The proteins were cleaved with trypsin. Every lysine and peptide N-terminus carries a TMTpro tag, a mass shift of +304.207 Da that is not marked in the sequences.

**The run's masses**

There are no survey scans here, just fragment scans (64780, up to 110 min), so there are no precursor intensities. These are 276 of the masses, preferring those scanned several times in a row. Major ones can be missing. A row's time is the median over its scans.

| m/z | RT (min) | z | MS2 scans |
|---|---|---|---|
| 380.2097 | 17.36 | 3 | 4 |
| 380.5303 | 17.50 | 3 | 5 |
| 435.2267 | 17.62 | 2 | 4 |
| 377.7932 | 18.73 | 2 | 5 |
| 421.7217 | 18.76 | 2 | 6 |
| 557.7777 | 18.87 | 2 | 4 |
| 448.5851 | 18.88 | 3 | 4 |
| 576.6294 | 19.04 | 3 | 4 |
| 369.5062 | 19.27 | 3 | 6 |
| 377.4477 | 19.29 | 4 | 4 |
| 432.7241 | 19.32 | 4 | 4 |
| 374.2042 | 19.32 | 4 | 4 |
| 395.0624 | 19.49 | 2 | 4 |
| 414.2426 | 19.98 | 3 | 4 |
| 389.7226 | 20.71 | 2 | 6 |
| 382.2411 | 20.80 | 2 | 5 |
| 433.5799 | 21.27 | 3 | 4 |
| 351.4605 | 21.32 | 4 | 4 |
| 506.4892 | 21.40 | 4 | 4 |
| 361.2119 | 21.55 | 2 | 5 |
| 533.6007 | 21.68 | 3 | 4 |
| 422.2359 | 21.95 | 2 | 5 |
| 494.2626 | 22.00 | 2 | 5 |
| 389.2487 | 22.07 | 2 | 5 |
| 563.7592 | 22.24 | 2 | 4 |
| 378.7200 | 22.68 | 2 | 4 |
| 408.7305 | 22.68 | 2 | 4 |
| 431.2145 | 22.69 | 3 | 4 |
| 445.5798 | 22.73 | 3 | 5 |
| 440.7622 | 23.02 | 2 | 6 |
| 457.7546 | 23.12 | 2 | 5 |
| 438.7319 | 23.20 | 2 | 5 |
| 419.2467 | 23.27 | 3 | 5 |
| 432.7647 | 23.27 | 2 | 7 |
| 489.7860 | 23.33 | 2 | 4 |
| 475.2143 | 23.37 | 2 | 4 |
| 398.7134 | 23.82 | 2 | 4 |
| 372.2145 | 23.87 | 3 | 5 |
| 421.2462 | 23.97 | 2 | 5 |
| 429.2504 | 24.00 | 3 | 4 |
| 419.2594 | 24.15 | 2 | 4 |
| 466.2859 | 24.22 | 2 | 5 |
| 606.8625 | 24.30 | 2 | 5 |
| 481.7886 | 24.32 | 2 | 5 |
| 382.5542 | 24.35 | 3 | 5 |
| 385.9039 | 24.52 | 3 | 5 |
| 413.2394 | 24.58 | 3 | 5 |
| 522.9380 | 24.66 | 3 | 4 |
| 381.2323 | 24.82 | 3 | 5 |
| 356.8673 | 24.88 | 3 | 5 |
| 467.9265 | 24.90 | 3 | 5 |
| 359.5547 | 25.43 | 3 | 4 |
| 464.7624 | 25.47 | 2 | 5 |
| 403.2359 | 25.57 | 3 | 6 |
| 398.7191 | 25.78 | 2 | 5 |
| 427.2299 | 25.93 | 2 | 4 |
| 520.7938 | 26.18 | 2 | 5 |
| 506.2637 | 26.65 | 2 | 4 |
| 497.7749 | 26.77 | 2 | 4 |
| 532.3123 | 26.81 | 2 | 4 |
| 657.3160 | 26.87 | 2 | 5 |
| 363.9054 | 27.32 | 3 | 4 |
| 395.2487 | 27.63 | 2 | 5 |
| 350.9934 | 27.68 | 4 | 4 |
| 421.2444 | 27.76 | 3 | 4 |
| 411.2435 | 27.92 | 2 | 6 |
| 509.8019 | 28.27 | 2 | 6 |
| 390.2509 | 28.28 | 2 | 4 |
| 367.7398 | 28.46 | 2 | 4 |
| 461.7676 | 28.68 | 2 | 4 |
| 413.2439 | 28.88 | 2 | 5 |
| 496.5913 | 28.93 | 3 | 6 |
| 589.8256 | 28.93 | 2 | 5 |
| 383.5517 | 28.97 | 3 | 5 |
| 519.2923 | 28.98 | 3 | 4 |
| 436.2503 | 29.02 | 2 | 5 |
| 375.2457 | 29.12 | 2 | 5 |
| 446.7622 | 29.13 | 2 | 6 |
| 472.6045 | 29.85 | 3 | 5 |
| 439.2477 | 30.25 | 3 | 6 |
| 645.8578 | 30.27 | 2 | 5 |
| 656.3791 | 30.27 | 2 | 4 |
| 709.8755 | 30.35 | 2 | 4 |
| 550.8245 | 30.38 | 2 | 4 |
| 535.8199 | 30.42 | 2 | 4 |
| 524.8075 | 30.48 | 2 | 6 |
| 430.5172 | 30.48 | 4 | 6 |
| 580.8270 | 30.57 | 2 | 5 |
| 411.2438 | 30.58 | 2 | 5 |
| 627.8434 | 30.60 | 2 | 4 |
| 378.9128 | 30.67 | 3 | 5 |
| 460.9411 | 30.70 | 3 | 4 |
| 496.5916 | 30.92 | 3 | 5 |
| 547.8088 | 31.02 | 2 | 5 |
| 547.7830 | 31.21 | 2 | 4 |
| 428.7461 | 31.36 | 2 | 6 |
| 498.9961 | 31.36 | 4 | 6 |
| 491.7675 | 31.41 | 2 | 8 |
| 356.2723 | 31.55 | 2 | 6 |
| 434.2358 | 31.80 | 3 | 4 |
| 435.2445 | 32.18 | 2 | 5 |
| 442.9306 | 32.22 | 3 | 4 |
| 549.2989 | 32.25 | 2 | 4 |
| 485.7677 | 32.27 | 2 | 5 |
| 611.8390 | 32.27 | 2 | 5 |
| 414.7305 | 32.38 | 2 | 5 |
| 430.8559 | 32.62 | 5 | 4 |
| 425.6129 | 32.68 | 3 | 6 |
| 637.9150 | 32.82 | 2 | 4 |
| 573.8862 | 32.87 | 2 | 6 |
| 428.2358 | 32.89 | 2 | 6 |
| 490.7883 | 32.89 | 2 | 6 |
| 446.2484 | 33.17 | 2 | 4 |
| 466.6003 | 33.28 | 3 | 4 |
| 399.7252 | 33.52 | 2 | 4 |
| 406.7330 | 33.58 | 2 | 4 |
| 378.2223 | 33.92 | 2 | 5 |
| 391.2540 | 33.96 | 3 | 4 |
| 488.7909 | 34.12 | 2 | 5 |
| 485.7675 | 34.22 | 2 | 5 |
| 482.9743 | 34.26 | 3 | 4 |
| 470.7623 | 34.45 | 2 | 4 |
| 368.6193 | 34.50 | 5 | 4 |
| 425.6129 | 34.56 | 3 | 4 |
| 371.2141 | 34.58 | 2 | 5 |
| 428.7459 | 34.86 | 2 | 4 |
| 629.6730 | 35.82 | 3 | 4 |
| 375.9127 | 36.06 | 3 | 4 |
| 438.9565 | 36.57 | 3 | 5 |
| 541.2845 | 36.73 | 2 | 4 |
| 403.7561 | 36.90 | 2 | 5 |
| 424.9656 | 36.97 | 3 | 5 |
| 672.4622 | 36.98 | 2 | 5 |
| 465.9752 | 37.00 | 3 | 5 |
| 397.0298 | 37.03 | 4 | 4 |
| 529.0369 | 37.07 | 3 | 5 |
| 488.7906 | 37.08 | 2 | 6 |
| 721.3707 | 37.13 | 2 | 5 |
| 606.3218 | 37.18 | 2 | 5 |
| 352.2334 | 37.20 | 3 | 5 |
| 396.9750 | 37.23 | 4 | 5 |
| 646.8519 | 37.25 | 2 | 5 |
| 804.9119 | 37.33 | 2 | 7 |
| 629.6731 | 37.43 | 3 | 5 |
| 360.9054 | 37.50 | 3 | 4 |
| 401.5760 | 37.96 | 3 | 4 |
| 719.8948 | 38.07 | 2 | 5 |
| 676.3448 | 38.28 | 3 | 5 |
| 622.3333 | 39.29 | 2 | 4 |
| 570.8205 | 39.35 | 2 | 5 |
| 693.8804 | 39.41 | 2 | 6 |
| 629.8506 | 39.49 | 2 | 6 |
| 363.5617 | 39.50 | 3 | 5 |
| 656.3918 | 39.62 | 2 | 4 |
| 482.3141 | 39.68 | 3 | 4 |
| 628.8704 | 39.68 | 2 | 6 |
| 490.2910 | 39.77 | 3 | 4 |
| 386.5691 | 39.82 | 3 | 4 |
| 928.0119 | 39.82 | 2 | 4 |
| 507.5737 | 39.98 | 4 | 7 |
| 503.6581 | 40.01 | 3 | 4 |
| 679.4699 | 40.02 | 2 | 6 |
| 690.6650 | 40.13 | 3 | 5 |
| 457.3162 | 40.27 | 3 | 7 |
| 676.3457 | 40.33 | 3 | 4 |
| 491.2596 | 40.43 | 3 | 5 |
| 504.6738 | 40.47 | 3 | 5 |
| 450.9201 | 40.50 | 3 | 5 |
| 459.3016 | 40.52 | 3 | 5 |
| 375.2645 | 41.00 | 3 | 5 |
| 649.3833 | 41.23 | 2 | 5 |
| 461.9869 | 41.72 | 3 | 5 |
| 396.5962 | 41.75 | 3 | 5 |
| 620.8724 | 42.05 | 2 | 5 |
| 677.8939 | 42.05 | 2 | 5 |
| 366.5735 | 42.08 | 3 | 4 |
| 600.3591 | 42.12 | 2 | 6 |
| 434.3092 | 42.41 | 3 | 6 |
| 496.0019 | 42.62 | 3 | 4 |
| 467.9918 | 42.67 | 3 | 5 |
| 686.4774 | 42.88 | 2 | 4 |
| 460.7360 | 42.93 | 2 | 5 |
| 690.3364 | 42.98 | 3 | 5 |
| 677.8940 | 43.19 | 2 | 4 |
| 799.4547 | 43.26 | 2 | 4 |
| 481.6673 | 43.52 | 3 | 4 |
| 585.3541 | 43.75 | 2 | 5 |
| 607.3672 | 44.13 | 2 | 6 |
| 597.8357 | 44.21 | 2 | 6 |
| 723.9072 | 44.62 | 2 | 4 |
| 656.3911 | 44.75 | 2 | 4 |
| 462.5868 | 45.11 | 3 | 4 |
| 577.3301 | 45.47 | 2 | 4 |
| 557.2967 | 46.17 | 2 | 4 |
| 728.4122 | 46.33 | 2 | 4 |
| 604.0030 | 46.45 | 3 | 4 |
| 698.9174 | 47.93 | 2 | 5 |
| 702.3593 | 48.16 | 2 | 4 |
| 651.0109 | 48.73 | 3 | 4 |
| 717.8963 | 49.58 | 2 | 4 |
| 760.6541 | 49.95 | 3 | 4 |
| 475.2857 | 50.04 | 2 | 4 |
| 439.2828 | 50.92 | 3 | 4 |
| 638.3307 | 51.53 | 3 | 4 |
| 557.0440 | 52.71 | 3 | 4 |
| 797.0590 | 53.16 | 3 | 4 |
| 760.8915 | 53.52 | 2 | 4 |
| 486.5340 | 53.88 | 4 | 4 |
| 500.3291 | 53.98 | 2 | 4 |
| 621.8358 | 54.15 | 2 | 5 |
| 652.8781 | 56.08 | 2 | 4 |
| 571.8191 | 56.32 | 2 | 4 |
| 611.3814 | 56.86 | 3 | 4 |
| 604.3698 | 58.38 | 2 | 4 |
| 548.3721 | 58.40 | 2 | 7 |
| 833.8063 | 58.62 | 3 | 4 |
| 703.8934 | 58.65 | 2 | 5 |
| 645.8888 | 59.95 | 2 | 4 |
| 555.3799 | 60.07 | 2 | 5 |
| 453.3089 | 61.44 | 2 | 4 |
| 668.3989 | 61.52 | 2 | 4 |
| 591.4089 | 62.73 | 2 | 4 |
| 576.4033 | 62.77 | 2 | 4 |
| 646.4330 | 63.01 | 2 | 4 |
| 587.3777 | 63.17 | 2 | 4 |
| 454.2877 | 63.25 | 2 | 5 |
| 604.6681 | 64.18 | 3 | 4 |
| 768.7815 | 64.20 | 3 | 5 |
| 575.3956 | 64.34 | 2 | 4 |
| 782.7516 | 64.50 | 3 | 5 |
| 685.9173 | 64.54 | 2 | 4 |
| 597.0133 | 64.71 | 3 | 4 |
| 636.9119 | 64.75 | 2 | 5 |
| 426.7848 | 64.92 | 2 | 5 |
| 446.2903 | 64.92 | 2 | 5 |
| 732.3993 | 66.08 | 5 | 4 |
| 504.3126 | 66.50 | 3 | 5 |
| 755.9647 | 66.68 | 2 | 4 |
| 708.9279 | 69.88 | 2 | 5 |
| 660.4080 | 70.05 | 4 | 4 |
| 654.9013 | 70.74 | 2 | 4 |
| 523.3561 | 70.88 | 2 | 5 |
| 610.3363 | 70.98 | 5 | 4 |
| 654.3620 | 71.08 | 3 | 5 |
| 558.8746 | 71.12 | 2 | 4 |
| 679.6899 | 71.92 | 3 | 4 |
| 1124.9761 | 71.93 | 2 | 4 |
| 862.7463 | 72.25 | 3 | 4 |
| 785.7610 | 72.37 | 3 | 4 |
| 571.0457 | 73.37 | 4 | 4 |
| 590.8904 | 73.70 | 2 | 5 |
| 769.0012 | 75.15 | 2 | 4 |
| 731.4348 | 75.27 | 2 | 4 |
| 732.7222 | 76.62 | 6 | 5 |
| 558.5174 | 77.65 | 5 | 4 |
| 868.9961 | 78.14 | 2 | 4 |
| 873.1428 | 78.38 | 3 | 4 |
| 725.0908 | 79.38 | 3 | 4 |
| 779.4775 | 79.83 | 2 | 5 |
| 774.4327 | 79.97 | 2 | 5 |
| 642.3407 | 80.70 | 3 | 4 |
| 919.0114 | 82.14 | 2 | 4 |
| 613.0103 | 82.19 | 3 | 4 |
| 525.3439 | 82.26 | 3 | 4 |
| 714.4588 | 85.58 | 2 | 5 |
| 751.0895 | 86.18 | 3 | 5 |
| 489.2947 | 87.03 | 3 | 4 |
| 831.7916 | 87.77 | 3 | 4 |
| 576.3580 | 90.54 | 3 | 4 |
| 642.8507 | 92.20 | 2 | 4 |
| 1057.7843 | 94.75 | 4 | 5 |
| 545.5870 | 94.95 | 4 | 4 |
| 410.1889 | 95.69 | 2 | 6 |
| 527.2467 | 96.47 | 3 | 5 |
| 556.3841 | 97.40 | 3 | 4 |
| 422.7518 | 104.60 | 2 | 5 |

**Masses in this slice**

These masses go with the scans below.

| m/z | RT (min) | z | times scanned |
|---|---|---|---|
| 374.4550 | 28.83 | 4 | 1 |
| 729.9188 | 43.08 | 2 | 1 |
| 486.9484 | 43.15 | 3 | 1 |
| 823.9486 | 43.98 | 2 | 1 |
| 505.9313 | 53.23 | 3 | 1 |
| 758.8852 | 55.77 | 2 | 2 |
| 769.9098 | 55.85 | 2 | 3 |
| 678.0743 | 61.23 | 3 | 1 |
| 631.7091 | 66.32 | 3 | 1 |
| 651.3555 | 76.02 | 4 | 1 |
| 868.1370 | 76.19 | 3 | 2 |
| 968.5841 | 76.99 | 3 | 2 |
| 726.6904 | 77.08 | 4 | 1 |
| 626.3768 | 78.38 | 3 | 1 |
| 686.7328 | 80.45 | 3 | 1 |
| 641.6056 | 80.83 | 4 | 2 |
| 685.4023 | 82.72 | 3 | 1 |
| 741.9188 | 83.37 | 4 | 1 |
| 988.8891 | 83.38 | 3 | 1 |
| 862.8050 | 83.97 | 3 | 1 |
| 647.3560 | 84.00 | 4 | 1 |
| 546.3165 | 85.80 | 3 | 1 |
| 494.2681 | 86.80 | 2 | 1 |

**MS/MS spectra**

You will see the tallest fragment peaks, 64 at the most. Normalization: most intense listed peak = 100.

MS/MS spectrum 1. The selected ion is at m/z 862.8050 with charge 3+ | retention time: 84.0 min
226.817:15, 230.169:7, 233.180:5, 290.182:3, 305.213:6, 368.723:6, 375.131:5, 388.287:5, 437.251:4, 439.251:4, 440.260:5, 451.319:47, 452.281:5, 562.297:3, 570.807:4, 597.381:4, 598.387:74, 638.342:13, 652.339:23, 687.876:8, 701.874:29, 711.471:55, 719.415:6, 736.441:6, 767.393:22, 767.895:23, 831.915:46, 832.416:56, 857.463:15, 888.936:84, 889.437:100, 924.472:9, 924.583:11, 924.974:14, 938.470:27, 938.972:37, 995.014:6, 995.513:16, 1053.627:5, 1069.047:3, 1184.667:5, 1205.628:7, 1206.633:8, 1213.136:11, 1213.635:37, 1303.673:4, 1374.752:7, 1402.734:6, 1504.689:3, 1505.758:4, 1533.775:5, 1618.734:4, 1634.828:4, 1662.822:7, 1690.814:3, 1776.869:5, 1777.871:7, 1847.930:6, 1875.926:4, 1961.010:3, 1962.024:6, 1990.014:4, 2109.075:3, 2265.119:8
Best hit: FQRPYGSYVMENVLFK
Assignment confidence: 0.99
Assignments: cleaved tag at 305.21, b3++ at 368.72, internal MEN at 375.13, y1 at 451.32, b1 at 452.28, b7-NH3++ at 562.30, b7++ at 570.81, y2 at 598.39, b8++ at 652.34, b9++ at 701.87, y3 at 711.47, b3-NH3 at 719.42, b3 at 736.44, b10++ at 767.39, b10++ isotope at 767.90, b11++ at 831.92, b11++ isotope at 832.42, b12++ at 888.94, b12++ isotope at 889.44, y5 at 924.58, b13++ at 938.47, b13++ isotope at 938.97, b14++ at 995.01, y14-NH3++ at 995.51, y6 at 1053.63, y7 at 1184.67, b8 at 1303.67, a9 at 1374.75, b9 at 1402.73, b10 at 1533.78, a11 at 1634.83, b11 at 1662.82, b12 at 1776.87, b12 isotope at 1777.87, a13 at 1847.93, b13 at 1875.93

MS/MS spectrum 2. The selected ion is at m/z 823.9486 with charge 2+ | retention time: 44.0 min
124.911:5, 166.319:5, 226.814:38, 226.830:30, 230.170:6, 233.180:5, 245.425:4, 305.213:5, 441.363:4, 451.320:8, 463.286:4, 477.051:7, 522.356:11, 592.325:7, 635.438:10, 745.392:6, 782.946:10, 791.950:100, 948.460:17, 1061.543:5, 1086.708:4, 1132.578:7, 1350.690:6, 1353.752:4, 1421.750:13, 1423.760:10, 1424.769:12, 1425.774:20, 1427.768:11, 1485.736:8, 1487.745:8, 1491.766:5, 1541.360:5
Best hit: GTEM(ox)SADIAK
Assignment confidence: 0.90
Assignments: cleaved tag at 305.21, y1 at 451.32, b2 at 463.29, y2 at 522.36, b3 at 592.33, y3 at 635.44, p-CH4SO++ at 791.95, b7-CH4SO at 948.46, b8-CH4SO at 1061.54, b9-CH4SO at 1132.58

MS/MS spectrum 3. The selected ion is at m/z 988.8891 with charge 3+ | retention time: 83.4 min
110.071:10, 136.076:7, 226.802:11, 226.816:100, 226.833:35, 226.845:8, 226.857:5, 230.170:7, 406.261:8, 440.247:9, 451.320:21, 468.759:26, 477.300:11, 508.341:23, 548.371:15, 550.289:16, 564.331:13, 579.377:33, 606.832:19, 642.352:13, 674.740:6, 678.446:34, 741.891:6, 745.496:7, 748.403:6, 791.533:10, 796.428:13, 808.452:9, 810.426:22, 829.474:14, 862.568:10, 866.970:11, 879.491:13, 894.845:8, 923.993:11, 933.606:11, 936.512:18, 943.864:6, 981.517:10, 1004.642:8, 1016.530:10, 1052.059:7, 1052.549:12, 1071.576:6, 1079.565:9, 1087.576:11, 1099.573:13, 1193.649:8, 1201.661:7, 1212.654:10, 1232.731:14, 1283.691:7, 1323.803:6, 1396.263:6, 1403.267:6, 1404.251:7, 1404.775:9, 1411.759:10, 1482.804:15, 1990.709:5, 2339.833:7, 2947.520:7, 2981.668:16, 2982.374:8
Best hit: TASPFAGYLAQAHINNAAAIVAGK
Assignment confidence: 0.99
Assignments: immonium H at 110.07, immonium Y at 136.08, b1 at 406.26, y1 at 451.32, b2 at 477.30, y2 at 508.34, b3 at 564.33, y3 at 579.38, y4 at 678.45, y5 at 791.53, b5 at 808.45, b13++ at 810.43, y6 at 862.57, b14++ at 866.97, b6 at 879.49, b15++ at 923.99, y7 at 933.61, b7 at 936.51, y8 at 1004.64, b17++ at 1016.53, b18++ at 1052.06, a8 at 1071.58, b19++ at 1087.58, b8 at 1099.57, b21++ at 1193.65, b9 at 1212.65, y10 at 1232.73, b10 at 1283.69, b11 at 1411.76, b12 at 1482.80

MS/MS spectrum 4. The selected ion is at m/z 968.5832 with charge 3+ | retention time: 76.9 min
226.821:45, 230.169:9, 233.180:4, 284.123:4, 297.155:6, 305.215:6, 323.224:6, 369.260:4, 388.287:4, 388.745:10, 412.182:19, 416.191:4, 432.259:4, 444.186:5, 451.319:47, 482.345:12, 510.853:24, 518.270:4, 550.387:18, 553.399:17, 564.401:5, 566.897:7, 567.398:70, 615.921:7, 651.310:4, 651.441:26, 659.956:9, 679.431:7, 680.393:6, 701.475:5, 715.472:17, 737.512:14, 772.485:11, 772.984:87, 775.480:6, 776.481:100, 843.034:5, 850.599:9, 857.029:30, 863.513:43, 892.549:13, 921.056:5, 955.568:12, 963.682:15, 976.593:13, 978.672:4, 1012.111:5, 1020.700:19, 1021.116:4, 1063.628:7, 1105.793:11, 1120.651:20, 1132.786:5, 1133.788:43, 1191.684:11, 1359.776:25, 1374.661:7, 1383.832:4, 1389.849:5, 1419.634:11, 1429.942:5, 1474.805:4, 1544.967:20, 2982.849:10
Best hit: KLLGLPAQDPAAGSLSPEVK
Assignment confidence: 0.99
Assignments: internal DPA at 284.12, internal PAQ at 297.16, cleaved tag at 305.22, b1++ at 369.26, y4++ at 388.75, internal PAQD at 412.18, y5++ at 432.26, y1 at 451.32, b3++ at 482.35, b4++ at 510.85, y2 at 550.39, b5++ at 567.40, b6++ at 615.92, b7++ at 651.44, y3 at 679.43, y11++ at 680.39, b8++ at 715.47, b1 at 737.51, b9++ at 772.98, y4 at 776.48, b2 at 850.60, b11++ at 857.03, y5 at 863.51, b12++ at 892.55, b13++ at 921.06, b14-H2O++ at 955.57, b3 at 963.68, y6 at 976.59, b15-H2O++ at 1012.11, b4 at 1020.70, b15++ at 1021.12, y7 at 1063.63, a5 at 1105.79, y8 at 1120.65, b5 at 1133.79, y9 at 1191.68, y11 at 1359.78, b8 at 1429.94, y12 at 1474.81, b9 at 1544.97

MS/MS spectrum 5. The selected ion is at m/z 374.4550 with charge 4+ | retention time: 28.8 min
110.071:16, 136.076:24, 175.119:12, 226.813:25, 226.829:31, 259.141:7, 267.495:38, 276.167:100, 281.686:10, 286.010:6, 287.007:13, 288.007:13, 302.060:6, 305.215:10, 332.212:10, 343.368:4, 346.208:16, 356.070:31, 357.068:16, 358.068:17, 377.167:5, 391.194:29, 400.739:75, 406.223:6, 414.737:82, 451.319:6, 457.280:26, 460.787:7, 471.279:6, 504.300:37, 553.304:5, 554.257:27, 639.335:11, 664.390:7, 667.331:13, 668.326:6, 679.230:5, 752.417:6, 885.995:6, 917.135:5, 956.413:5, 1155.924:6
Best hit: TREHLYDTR
Assignment confidence: 0.99
Assignments: immonium H at 110.07, immonium Y at 136.08, y1 at 175.12, y2-NH3 at 259.14, y2 at 276.17, b2++ at 281.69, cleaved tag at 305.22, b3++ at 346.21, y3 at 391.19, b4-NH3++ at 406.22, b4++ at 414.74, b5++ at 471.28, y4 at 554.26

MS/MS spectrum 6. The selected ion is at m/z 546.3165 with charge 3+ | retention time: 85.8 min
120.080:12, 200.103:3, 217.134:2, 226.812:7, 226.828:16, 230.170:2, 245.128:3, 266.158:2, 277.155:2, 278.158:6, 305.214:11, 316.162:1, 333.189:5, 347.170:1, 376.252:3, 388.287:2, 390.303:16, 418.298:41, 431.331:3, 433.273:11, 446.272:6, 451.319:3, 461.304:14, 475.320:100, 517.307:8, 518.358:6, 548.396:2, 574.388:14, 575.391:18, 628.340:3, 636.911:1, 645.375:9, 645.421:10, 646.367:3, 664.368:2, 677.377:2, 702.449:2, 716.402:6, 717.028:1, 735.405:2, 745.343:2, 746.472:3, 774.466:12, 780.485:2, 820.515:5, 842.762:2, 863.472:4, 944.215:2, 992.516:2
Best hit: AGIVEFAQALSAR
Assignment confidence: 0.99
Assignments: immonium F at 120.08, cleaved tag at 305.21, y3-NH3 at 316.16, y3 at 333.19, internal FAQ at 347.17, b1 at 376.25, b2 at 433.27, y4 at 446.27, y5 at 517.31, a3 at 518.36, y6-NH3 at 628.34, y6 at 645.38, b4 at 645.42, y7 at 716.40, a5 at 746.47, b5 at 774.47, y8 at 863.47, y9 at 992.52

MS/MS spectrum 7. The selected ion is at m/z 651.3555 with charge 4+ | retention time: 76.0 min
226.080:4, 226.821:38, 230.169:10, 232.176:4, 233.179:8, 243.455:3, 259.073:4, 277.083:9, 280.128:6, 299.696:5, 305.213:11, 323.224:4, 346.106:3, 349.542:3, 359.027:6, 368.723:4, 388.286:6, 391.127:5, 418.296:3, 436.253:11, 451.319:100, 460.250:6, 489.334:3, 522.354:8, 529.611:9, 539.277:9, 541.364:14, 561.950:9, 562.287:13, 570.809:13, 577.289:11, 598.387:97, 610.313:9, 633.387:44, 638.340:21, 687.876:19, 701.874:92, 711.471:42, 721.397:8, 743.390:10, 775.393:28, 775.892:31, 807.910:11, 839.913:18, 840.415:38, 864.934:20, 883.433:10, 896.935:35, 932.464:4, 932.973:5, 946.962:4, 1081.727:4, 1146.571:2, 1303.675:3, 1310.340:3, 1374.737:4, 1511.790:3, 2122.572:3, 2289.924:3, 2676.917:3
Against scan 1, the neutral mass is about 16.00 Da heavier. Shared peaks include scan 1's b3++, b7++, b8, b9++, y1, y2 and y3. Shifted by that mass, divided by the ion's charge: scan 1's b10++ to 775.39, b11++ to 839.91, b12++ to 896.94.
Best hit: FQRPYGSYVM(ox)ENVLFK
Assignment confidence: 0.99
Assignments: internal M(ox)E-H2O at 259.07, internal M(ox)E at 277.08, y2++ at 299.70, cleaved tag at 305.21, b3++ at 368.72, internal M(ox)EN at 391.13, y1 at 451.32, b7++ at 570.81, y2 at 598.39, b9++ at 701.87, y3 at 711.47, b10++ at 775.39, b10++ isotope at 775.89, b11++ at 839.91, b12++ at 896.94, b8 at 1303.68

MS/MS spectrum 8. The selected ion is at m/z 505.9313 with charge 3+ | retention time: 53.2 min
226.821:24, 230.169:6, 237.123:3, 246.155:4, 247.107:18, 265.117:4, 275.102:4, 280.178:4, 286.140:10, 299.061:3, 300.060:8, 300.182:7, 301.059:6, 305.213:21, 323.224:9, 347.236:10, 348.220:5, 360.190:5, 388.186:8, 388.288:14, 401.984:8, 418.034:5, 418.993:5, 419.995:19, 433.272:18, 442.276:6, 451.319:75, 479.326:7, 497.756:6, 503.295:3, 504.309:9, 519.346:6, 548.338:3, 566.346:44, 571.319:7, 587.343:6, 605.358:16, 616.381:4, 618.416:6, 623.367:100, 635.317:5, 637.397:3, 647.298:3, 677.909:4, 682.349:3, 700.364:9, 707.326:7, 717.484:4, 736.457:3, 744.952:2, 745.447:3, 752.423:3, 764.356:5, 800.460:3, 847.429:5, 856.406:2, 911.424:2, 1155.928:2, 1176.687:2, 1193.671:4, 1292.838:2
Best hit: QATFEEM(ox)IAR
Assignment confidence: 0.90
Assignments: y2 at 246.16, cleaved tag at 305.21, b1 at 433.27, y4-CH4SO at 442.28, b2 at 504.31, y5-CH4SO at 571.32, b3-H2O at 587.34, b3 at 605.36, y5 at 635.32, y6-CH4SO at 700.36, b4 at 752.42, y6 at 764.36, y7-CH4SO at 847.43, y7 at 911.42

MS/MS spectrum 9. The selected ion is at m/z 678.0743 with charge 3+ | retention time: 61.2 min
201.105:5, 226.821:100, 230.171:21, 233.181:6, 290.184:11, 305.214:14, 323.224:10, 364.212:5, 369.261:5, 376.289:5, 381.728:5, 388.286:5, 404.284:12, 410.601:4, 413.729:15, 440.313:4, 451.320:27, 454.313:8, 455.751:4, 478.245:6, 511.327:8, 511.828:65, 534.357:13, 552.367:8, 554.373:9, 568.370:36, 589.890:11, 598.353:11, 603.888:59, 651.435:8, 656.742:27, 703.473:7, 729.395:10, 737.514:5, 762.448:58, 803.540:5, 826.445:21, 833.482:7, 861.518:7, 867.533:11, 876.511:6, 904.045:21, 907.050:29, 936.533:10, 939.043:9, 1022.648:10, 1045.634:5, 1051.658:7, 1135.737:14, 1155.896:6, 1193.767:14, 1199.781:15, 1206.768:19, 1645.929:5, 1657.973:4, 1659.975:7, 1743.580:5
Best hit: KAVDLAPMM(ox)K
Assignment confidence: 0.90
Not ruled out: KAVDLAPM(ox)MK (prob. 0.05)
Too few site-determining ions to place the modification firmly.
Assignments, taking the likeliest candidate: cleaved tag at 305.21, b1++ at 369.26, y4-CH4SO++ at 381.73, y4++ at 413.73, y1 at 451.32, b3++ at 454.31, b4++ at 511.83, y2-CH4SO at 534.36, b5++ at 568.37, y2 at 598.35, b6++ at 603.89, p-CH4SO+++ at 656.74, y3 at 729.40, b1 at 737.51, y4-CH4SO at 762.45, y4 at 826.45, y5-CH4SO at 833.48, b4 at 1022.65, b5 at 1135.74, b6 at 1206.77

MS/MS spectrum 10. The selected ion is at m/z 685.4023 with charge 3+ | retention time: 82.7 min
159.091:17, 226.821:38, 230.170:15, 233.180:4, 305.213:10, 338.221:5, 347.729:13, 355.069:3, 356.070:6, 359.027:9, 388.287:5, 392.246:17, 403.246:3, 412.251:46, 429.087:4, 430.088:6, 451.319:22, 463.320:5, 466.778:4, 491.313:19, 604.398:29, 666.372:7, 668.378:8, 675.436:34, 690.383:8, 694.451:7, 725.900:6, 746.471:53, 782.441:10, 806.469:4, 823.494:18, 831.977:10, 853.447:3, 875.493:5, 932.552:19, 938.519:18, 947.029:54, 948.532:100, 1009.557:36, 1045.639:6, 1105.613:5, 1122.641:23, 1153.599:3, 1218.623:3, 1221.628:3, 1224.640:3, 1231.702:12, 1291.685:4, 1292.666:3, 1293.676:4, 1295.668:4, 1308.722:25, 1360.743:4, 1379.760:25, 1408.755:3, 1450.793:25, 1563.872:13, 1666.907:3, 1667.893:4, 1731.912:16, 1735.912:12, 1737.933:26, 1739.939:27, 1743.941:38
Best hit: SVLAAWIADESKR
Assignment confidence: 0.99
Assignments: immonium W at 159.09, cleaved tag at 305.21, y3++ at 347.73, b1 at 392.25, y4-H2O++ at 403.25, y4++ at 412.25, a2 at 463.32, b2 at 491.31, b3 at 604.40, b4 at 675.44, y9++ at 690.38, y3 at 694.45, y10++ at 725.90, b5 at 746.47, y11++ at 782.44, y4-NH3 at 806.47, y4 at 823.49, y12++ at 831.98, b6 at 932.55, y5 at 938.52, y6 at 1009.56, b7 at 1045.64, y7-NH3 at 1105.61, y7 at 1122.64, b9 at 1231.70, y8-NH3 at 1291.69, y8 at 1308.72, b10 at 1360.74, y9 at 1379.76, y10 at 1450.79, y11 at 1563.87

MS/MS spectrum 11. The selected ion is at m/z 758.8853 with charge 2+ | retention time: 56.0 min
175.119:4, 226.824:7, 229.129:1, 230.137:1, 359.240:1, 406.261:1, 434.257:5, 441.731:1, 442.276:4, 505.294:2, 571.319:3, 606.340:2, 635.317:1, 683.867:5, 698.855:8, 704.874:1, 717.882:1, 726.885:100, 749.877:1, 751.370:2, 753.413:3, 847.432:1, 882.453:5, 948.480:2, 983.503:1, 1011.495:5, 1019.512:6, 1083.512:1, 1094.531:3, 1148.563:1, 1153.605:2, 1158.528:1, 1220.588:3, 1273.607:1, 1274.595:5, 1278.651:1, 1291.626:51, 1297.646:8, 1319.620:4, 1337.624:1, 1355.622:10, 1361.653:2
Compared with scan 8, this peptide measures about 0.98 Da heavier. The peaks in common include that scan's y5. Moved by the same mass: scan 8's b1 to 434.26, b2 to 505.29, b3 to 606.34, b4 to 753.41.
Best hit: Q(deam)ATFEEM(ox)IAR
Assignment confidence: 0.90
Assignments: y1 at 175.12, y2-NH3 at 229.13, y3 at 359.24, a1 at 406.26, b1 at 434.26, y4-CH4SO at 442.28, b2 at 505.29, y5-CH4SO at 571.32, b3 at 606.34, y5 at 635.32, p-CH4SO++ at 726.89, p-H2O++ at 749.88, b4 at 753.41, y7-CH4SO at 847.43, b5 at 882.45, y8-CH4SO at 948.48, a6 at 983.50, b6 at 1011.50, y9-CH4SO at 1019.51, y9 at 1083.51, b7-CH4SO at 1094.53, b7 at 1158.53, b9-CH4SO at 1278.65

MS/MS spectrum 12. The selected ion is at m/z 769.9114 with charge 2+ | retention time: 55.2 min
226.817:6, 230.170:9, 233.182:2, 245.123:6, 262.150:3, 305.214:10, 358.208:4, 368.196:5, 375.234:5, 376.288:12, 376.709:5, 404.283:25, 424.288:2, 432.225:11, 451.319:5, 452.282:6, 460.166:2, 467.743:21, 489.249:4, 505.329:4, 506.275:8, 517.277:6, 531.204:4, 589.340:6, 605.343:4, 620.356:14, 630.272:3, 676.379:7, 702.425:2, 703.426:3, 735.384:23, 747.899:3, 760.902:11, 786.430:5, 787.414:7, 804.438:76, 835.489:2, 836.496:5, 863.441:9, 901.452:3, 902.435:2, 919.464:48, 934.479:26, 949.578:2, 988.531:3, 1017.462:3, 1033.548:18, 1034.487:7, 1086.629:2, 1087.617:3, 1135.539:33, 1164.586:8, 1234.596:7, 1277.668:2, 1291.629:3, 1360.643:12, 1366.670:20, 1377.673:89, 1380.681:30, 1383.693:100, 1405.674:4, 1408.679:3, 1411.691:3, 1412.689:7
Best hit: VTDDQAVMLSR
Assignment confidence: 0.99
Assignments: y2-NH3 at 245.12, y2 at 262.15, cleaved tag at 305.21, y3-NH3 at 358.21, y3 at 375.23, a1 at 376.29, b1 at 404.28, internal TDDQ at 460.17, y4-NH3 at 489.25, b2 at 505.33, y4 at 506.28, y5 at 605.34, b3 at 620.36, y6 at 676.38, b4 at 735.38, p-H2O++ at 760.90, y7-H2O at 786.43, y7-NH3 at 787.41, y7 at 804.44, b5 at 863.44, y8-H2O at 901.45, y8-NH3 at 902.44, y8 at 919.46, b6 at 934.48, y9-NH3 at 1017.46, b7 at 1033.55, y9 at 1034.49, y10 at 1135.54, b8 at 1164.59, b9 at 1277.67

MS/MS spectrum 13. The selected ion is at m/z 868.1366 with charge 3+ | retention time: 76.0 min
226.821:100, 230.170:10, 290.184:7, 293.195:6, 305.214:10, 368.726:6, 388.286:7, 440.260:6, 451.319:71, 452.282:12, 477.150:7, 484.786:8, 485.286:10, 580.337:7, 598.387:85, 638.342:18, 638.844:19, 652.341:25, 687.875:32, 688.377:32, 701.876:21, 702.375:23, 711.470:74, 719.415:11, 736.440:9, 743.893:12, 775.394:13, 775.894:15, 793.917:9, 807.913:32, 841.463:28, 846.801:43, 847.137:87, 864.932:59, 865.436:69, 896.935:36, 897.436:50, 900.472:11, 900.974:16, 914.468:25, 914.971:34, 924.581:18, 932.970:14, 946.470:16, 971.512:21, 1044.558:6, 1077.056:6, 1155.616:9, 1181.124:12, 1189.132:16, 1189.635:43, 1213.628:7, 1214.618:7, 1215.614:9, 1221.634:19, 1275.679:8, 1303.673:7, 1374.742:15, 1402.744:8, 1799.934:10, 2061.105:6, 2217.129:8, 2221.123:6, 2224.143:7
Same neutral mass as scan 7, in a different charge state and at about the same time. Recurring here: that scan's b3++, b8, b9++, b10++, b12++, y1, y2 and y3.
Best hit: FQRPYGSYVM(ox)ENVLFK
Assignment confidence: 0.99
Assignments: cleaved tag at 305.21, b3++ at 368.73, y1 at 451.32, b1 at 452.28, b2 at 580.34, y2 at 598.39, b8++ at 652.34, b9++ at 701.88, b9++ isotope at 702.38, y3 at 711.47, b3-NH3 at 719.42, b3 at 736.44, b10++ at 775.39, b10++ isotope at 775.89, p-CH4SO+++ at 846.80, p-CH4SO+++ isotope at 847.14, b12++ at 896.94, b12++ isotope at 897.44, y5 at 924.58, b13++ at 946.47, a8 at 1275.68, b8 at 1303.67, a9 at 1374.74, b9 at 1402.74

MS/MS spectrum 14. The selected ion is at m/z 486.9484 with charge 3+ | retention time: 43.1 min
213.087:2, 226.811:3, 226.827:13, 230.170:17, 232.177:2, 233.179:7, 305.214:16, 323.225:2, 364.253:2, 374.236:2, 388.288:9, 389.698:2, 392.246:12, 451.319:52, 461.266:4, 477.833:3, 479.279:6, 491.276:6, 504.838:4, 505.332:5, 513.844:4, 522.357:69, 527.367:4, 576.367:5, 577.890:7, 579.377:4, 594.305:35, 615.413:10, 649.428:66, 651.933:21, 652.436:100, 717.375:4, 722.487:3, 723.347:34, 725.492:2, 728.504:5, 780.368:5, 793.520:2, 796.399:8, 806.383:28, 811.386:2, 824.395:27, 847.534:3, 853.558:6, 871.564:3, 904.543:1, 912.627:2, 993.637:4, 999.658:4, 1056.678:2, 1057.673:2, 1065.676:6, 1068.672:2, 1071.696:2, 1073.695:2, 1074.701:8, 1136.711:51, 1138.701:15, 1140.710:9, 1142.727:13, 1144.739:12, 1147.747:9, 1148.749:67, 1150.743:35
Best hit: SSDETIAK
Assignment confidence: 0.99
Assignments: cleaved tag at 305.21, a1 at 364.25, b1 at 392.25, y1 at 451.32, b2-H2O at 461.27, b2 at 479.28, y2-NH3 at 505.33, y2 at 522.36, b3 at 594.31, b4 at 723.35, a5 at 796.40, b5-H2O at 806.38, b5 at 824.40

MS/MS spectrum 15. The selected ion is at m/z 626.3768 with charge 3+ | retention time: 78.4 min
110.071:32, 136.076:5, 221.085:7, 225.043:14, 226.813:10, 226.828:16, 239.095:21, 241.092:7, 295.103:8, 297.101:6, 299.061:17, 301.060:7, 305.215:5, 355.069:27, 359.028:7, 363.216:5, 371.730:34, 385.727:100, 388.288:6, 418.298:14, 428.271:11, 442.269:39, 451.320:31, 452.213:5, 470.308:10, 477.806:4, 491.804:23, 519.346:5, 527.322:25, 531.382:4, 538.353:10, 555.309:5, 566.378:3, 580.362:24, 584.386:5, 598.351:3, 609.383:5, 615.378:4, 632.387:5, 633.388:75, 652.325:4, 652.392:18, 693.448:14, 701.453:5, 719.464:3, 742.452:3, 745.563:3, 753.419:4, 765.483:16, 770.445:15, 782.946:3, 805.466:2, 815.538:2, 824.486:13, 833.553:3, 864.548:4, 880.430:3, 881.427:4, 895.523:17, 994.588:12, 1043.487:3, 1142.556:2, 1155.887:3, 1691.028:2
Best hit: ITNHLVAMIEK
Assignment confidence: 0.99
Assignments: immonium H at 110.07, cleaved tag at 305.22, b4++ at 385.73, b1 at 418.30, b5++ at 442.27, y1 at 451.32, b6++ at 491.80, b2 at 519.35, b7++ at 527.32, y2 at 580.36, b3-H2O at 615.38, b3 at 633.39, y3 at 693.45, a4 at 742.45, b4-NH3 at 753.42, b4 at 770.45, y4 at 824.49, y5 at 895.52, y6 at 994.59

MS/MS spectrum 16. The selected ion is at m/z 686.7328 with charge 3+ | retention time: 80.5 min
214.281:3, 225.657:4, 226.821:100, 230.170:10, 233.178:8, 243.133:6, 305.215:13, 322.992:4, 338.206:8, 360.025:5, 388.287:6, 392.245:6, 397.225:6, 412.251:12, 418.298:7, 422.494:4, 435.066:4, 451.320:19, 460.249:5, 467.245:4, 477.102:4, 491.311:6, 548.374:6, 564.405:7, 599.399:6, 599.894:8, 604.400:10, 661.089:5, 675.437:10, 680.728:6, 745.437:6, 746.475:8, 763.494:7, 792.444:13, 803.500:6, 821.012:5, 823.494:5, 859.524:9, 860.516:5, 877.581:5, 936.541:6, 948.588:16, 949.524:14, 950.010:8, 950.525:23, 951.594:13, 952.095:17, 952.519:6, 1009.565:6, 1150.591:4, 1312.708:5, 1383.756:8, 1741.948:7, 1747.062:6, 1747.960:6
Relative to scan 10, this peptide measures about 3.99 Da heavier. Shared peaks include that scan's b1, b2, b3, b4, b5, y4, y4++ and y6. Moved by the same mass: scan 10's b6 to 936.54, y8 to 1312.71, y9 to 1383.76.
Best hit: SVLAAW(kyn)IADESKR
Assignment confidence: 0.90
Assignments: cleaved tag at 305.22, b1 at 392.25, y4++ at 412.25, b2 at 491.31, b3 at 604.40, b4 at 675.44, p-H2O+++ at 680.73, b5 at 746.48, y4 at 823.49, b6 at 936.54, y6 at 1009.57, y8 at 1312.71, y9 at 1383.76

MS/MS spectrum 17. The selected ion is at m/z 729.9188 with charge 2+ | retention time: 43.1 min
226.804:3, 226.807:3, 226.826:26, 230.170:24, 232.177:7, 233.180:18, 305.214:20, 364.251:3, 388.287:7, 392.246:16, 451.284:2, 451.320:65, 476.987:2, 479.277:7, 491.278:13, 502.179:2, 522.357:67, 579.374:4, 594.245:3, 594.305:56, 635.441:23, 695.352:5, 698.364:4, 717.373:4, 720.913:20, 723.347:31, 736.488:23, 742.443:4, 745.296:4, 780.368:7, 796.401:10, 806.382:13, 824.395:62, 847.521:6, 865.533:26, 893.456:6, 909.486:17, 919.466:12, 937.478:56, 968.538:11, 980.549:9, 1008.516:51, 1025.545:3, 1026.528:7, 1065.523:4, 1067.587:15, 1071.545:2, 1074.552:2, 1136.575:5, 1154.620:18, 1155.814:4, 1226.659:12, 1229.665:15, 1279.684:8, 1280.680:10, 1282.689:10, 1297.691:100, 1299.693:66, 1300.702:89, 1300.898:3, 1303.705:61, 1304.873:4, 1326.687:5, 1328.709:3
The same neutral mass as scan 14, at another charge and at about the same time. Recurring here: scan 14's b1, b2, b3, b4, b5, y1 and y2.
Best hit: SSDETIAK
Assignment confidence: 0.99
Assignments: cleaved tag at 305.21, a1 at 364.25, b1 at 392.25, a2 at 451.28, y1 at 451.32, b2 at 479.28, y2 at 522.36, b3 at 594.31, y3 at 635.44, a4 at 695.35, p-H2O++ at 720.91, b4 at 723.35, y4 at 736.49, a5 at 796.40, b5-H2O at 806.38, b5 at 824.40, y5-H2O at 847.52, y5 at 865.53, a6 at 909.49, b6-H2O at 919.47, b6 at 937.48, y6 at 980.55, b7 at 1008.52, y7 at 1067.59

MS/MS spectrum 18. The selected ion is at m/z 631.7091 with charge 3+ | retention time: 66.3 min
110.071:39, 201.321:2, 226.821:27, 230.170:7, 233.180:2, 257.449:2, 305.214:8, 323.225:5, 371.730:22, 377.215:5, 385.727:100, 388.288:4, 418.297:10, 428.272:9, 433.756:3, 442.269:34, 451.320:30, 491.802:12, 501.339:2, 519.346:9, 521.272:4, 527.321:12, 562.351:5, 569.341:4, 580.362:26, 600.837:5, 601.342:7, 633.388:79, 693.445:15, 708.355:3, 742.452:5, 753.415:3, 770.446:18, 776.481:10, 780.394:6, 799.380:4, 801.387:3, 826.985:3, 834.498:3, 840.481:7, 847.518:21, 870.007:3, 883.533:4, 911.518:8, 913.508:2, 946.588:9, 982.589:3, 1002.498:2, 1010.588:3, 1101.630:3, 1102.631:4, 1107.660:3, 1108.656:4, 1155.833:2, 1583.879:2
Compared with scan 15, the neutral mass is about 16.00 Da heavier. The peaks in common include scan 15's b4, b4++, b5++, b6++, b7++, y1, y2 and y3. Shifted by that mass: that scan's y4 to 840.48, y5 to 911.52, y6 to 1010.59.
Best hit: ITNHLVAM(ox)IEK
Assignment confidence: 0.99
Assignments: immonium H at 110.07, cleaved tag at 305.21, b4-NH3++ at 377.22, b4++ at 385.73, b1 at 418.30, b5-NH3++ at 433.76, b5++ at 442.27, y1 at 451.32, b6++ at 491.80, b2-H2O at 501.34, b2 at 519.35, b7++ at 527.32, y2-H2O at 562.35, y2 at 580.36, b8++ at 600.84, b8++ isotope at 601.34, b3 at 633.39, y3 at 693.45, a4 at 742.45, b4-NH3 at 753.42, b4 at 770.45, y4-CH4SO at 776.48, y4 at 840.48, y5-CH4SO at 847.52, b5 at 883.53, y5 at 911.52, y6-CH4SO at 946.59, b6 at 982.59, y6 at 1010.59

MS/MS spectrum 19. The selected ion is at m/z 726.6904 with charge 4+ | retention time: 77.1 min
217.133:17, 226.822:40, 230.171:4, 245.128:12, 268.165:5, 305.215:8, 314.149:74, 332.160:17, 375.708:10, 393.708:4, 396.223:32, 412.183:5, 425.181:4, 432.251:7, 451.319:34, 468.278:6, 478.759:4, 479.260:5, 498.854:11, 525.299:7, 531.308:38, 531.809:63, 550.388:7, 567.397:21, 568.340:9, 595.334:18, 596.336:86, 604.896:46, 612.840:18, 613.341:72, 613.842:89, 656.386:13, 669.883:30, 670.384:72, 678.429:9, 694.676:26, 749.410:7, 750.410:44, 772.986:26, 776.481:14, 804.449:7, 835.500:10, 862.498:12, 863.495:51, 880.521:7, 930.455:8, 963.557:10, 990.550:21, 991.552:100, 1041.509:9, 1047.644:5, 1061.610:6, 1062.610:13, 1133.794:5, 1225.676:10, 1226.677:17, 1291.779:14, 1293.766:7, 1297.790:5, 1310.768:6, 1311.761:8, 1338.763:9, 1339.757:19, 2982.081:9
The same neutral mass as scan 4, in a different charge state and at about the same time. The peaks in common include scan 4's b5, b5++, b9++, y1, y2 and y4.
Best hit: KLLGLPAQDPAAGSLSPEVK
Assignment confidence: 0.90
Assignments: cleaved tag at 305.22, y1 at 451.32, y2 at 550.39, b5++ at 567.40, b9++ at 772.99, y4 at 776.48, b5 at 1133.79

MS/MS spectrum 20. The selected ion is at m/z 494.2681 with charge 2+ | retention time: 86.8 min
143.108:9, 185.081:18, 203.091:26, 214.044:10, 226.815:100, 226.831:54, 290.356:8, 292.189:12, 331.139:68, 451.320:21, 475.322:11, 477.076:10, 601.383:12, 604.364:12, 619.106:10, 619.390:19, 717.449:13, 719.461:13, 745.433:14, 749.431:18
Best hit: not identified

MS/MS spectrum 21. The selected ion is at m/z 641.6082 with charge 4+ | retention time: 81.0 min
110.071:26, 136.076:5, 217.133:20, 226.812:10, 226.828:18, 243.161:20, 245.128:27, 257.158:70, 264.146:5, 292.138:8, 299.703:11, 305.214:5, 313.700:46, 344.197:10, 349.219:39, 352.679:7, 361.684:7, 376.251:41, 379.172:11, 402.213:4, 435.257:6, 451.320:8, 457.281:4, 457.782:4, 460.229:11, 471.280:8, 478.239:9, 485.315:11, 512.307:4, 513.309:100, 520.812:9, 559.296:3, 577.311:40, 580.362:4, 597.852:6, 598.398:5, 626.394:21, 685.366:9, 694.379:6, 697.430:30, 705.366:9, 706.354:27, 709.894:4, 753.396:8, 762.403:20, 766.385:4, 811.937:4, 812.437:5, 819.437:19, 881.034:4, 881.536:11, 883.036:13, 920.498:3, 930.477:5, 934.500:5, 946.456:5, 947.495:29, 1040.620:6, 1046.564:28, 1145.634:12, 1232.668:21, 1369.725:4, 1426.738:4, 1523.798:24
Best hit: AHLAPFVPGHSVVQIEGMLTR
Assignment confidence: 0.99
Assignments: immonium H at 110.07, internal PF-CO at 217.13, internal PF at 245.13, b2++ at 257.16, internal PGH at 292.14, cleaved tag at 305.21, b3++ at 313.70, internal PFV at 344.20, b4++ at 349.22, b1 at 376.25, internal PGHS at 379.17, b6++ at 471.28, internal PGHSV at 478.24, a2 at 485.32, b2 at 513.31, b7++ at 520.81, y5-H2O at 559.30, y5 at 577.31, b9++ at 597.85, a3 at 598.40, b3 at 626.39, y12++ at 685.37, b4 at 697.43, y13-NH3++ at 705.37, y6 at 706.35, b11++ at 709.89, y14-H2O++ at 753.40, y14++ at 762.40, y15++ at 811.94, y15++ isotope at 812.44, y7 at 819.44, y8-NH3 at 930.48, y8 at 947.50, b7 at 1040.62, y9 at 1046.56, y10 at 1145.63, y11 at 1232.67, y12 at 1369.73, y13 at 1426.74, y14 at 1523.80

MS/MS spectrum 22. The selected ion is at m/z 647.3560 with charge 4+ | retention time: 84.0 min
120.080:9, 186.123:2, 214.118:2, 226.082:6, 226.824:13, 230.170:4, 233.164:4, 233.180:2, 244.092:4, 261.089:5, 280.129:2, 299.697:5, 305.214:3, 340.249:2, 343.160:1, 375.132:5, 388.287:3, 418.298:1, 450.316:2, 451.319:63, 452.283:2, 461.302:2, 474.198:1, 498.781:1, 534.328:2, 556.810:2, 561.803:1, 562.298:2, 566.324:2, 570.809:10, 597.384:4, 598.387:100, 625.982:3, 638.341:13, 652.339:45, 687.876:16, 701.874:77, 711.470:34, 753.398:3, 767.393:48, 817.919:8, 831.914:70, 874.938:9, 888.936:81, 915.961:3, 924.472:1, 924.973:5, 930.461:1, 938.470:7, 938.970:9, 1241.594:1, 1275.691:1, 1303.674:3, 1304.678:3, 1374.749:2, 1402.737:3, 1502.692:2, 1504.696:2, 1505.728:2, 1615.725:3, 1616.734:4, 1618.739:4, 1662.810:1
The same neutral mass as scan 1, at another charge and at about the same time. Shared peaks include that scan's b10++, b11, b11++, b12++, b13++, y1, y2 and y3.
Best hit: FQRPYGSYVMENVLFK
Assignment confidence: 0.99
Assignments: immonium F at 120.08, internal NV-CO at 186.12, internal NV at 214.12, internal EN-H2O at 226.08, internal EN at 244.09, internal ME at 261.09, y2++ at 299.70, cleaved tag at 305.21, internal ENV at 343.16, internal MEN at 375.13, y1 at 451.32, b1 at 452.28, internal VMEN at 474.20, b5++ at 498.78, b7-H2O++ at 561.80, b7-NH3++ at 562.30, b7++ at 570.81, y2 at 598.39, b8++ at 652.34, b9++ at 701.87, y3 at 711.47, b10++ at 767.39, b11++ at 831.91, b12++ at 888.94, b13++ at 938.47, b13++ isotope at 938.97, b8 at 1303.67, b8 isotope at 1304.68, a9 at 1374.75, b9 at 1402.74, b11 at 1662.81

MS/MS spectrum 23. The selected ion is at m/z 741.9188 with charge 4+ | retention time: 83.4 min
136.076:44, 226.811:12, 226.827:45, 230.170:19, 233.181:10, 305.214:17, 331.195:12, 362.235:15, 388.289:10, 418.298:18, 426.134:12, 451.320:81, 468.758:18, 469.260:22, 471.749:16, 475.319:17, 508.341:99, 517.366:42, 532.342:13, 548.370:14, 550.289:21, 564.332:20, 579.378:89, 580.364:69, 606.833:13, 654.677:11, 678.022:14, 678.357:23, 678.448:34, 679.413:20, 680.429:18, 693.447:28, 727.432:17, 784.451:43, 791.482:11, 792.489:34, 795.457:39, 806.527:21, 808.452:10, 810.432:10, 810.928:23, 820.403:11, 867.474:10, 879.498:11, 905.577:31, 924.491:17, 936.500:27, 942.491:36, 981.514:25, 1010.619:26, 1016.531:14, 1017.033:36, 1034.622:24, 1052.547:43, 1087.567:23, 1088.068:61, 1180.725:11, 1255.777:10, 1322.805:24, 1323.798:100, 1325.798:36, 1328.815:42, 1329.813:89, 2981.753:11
Same neutral mass as scan 3, in a different charge state and at about the same time. The peaks in common include scan 3's b5, b13++, b17++, b19++, y1, y2, y3 and y4.
Best hit: TASPFAGYLAQAHINNAAAIVAGK
Assignment confidence: 0.90
Assignments: immonium Y at 136.08, cleaved tag at 305.21, y1 at 451.32, y2 at 508.34, b3 at 564.33, y3 at 579.38, y4 at 678.45, b5 at 808.45, b13++ at 810.43, b17++ at 1016.53, b19++ at 1087.57

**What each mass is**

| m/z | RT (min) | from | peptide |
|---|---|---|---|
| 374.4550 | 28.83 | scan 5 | TREHLYDTR |
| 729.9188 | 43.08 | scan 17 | SSDETIAK |
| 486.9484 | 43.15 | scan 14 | SSDETIAK |
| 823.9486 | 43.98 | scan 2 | GTEM(ox)SADIAK |
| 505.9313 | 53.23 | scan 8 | QATFEEM(ox)IAR |
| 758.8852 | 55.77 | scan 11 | Q(deam)ATFEEM(ox)IAR |
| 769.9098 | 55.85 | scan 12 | VTDDQAVMLSR |
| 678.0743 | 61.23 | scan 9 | KAVDLAPMM(ox)K (site uncertain) |
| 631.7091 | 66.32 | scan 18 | ITNHLVAM(ox)IEK |
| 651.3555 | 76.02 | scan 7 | FQRPYGSYVM(ox)ENVLFK |
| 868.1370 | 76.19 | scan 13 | FQRPYGSYVM(ox)ENVLFK |
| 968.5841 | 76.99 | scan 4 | KLLGLPAQDPAAGSLSPEVK |
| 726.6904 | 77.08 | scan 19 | KLLGLPAQDPAAGSLSPEVK |
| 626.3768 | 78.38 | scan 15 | ITNHLVAMIEK |
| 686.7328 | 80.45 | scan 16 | SVLAAW(kyn)IADESKR |
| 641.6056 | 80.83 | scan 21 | AHLAPFVPGHSVVQIEGMLTR |
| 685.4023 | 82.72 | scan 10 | SVLAAWIADESKR |
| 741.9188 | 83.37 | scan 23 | TASPFAGYLAQAHINNAAAIVAGK |
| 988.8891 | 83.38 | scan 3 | TASPFAGYLAQAHINNAAAIVAGK |
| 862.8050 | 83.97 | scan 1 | FQRPYGSYVMENVLFK |
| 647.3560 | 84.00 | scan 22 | FQRPYGSYVMENVLFK |
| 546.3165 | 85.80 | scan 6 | AGIVEFAQALSAR |
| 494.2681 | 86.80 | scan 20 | not assigned |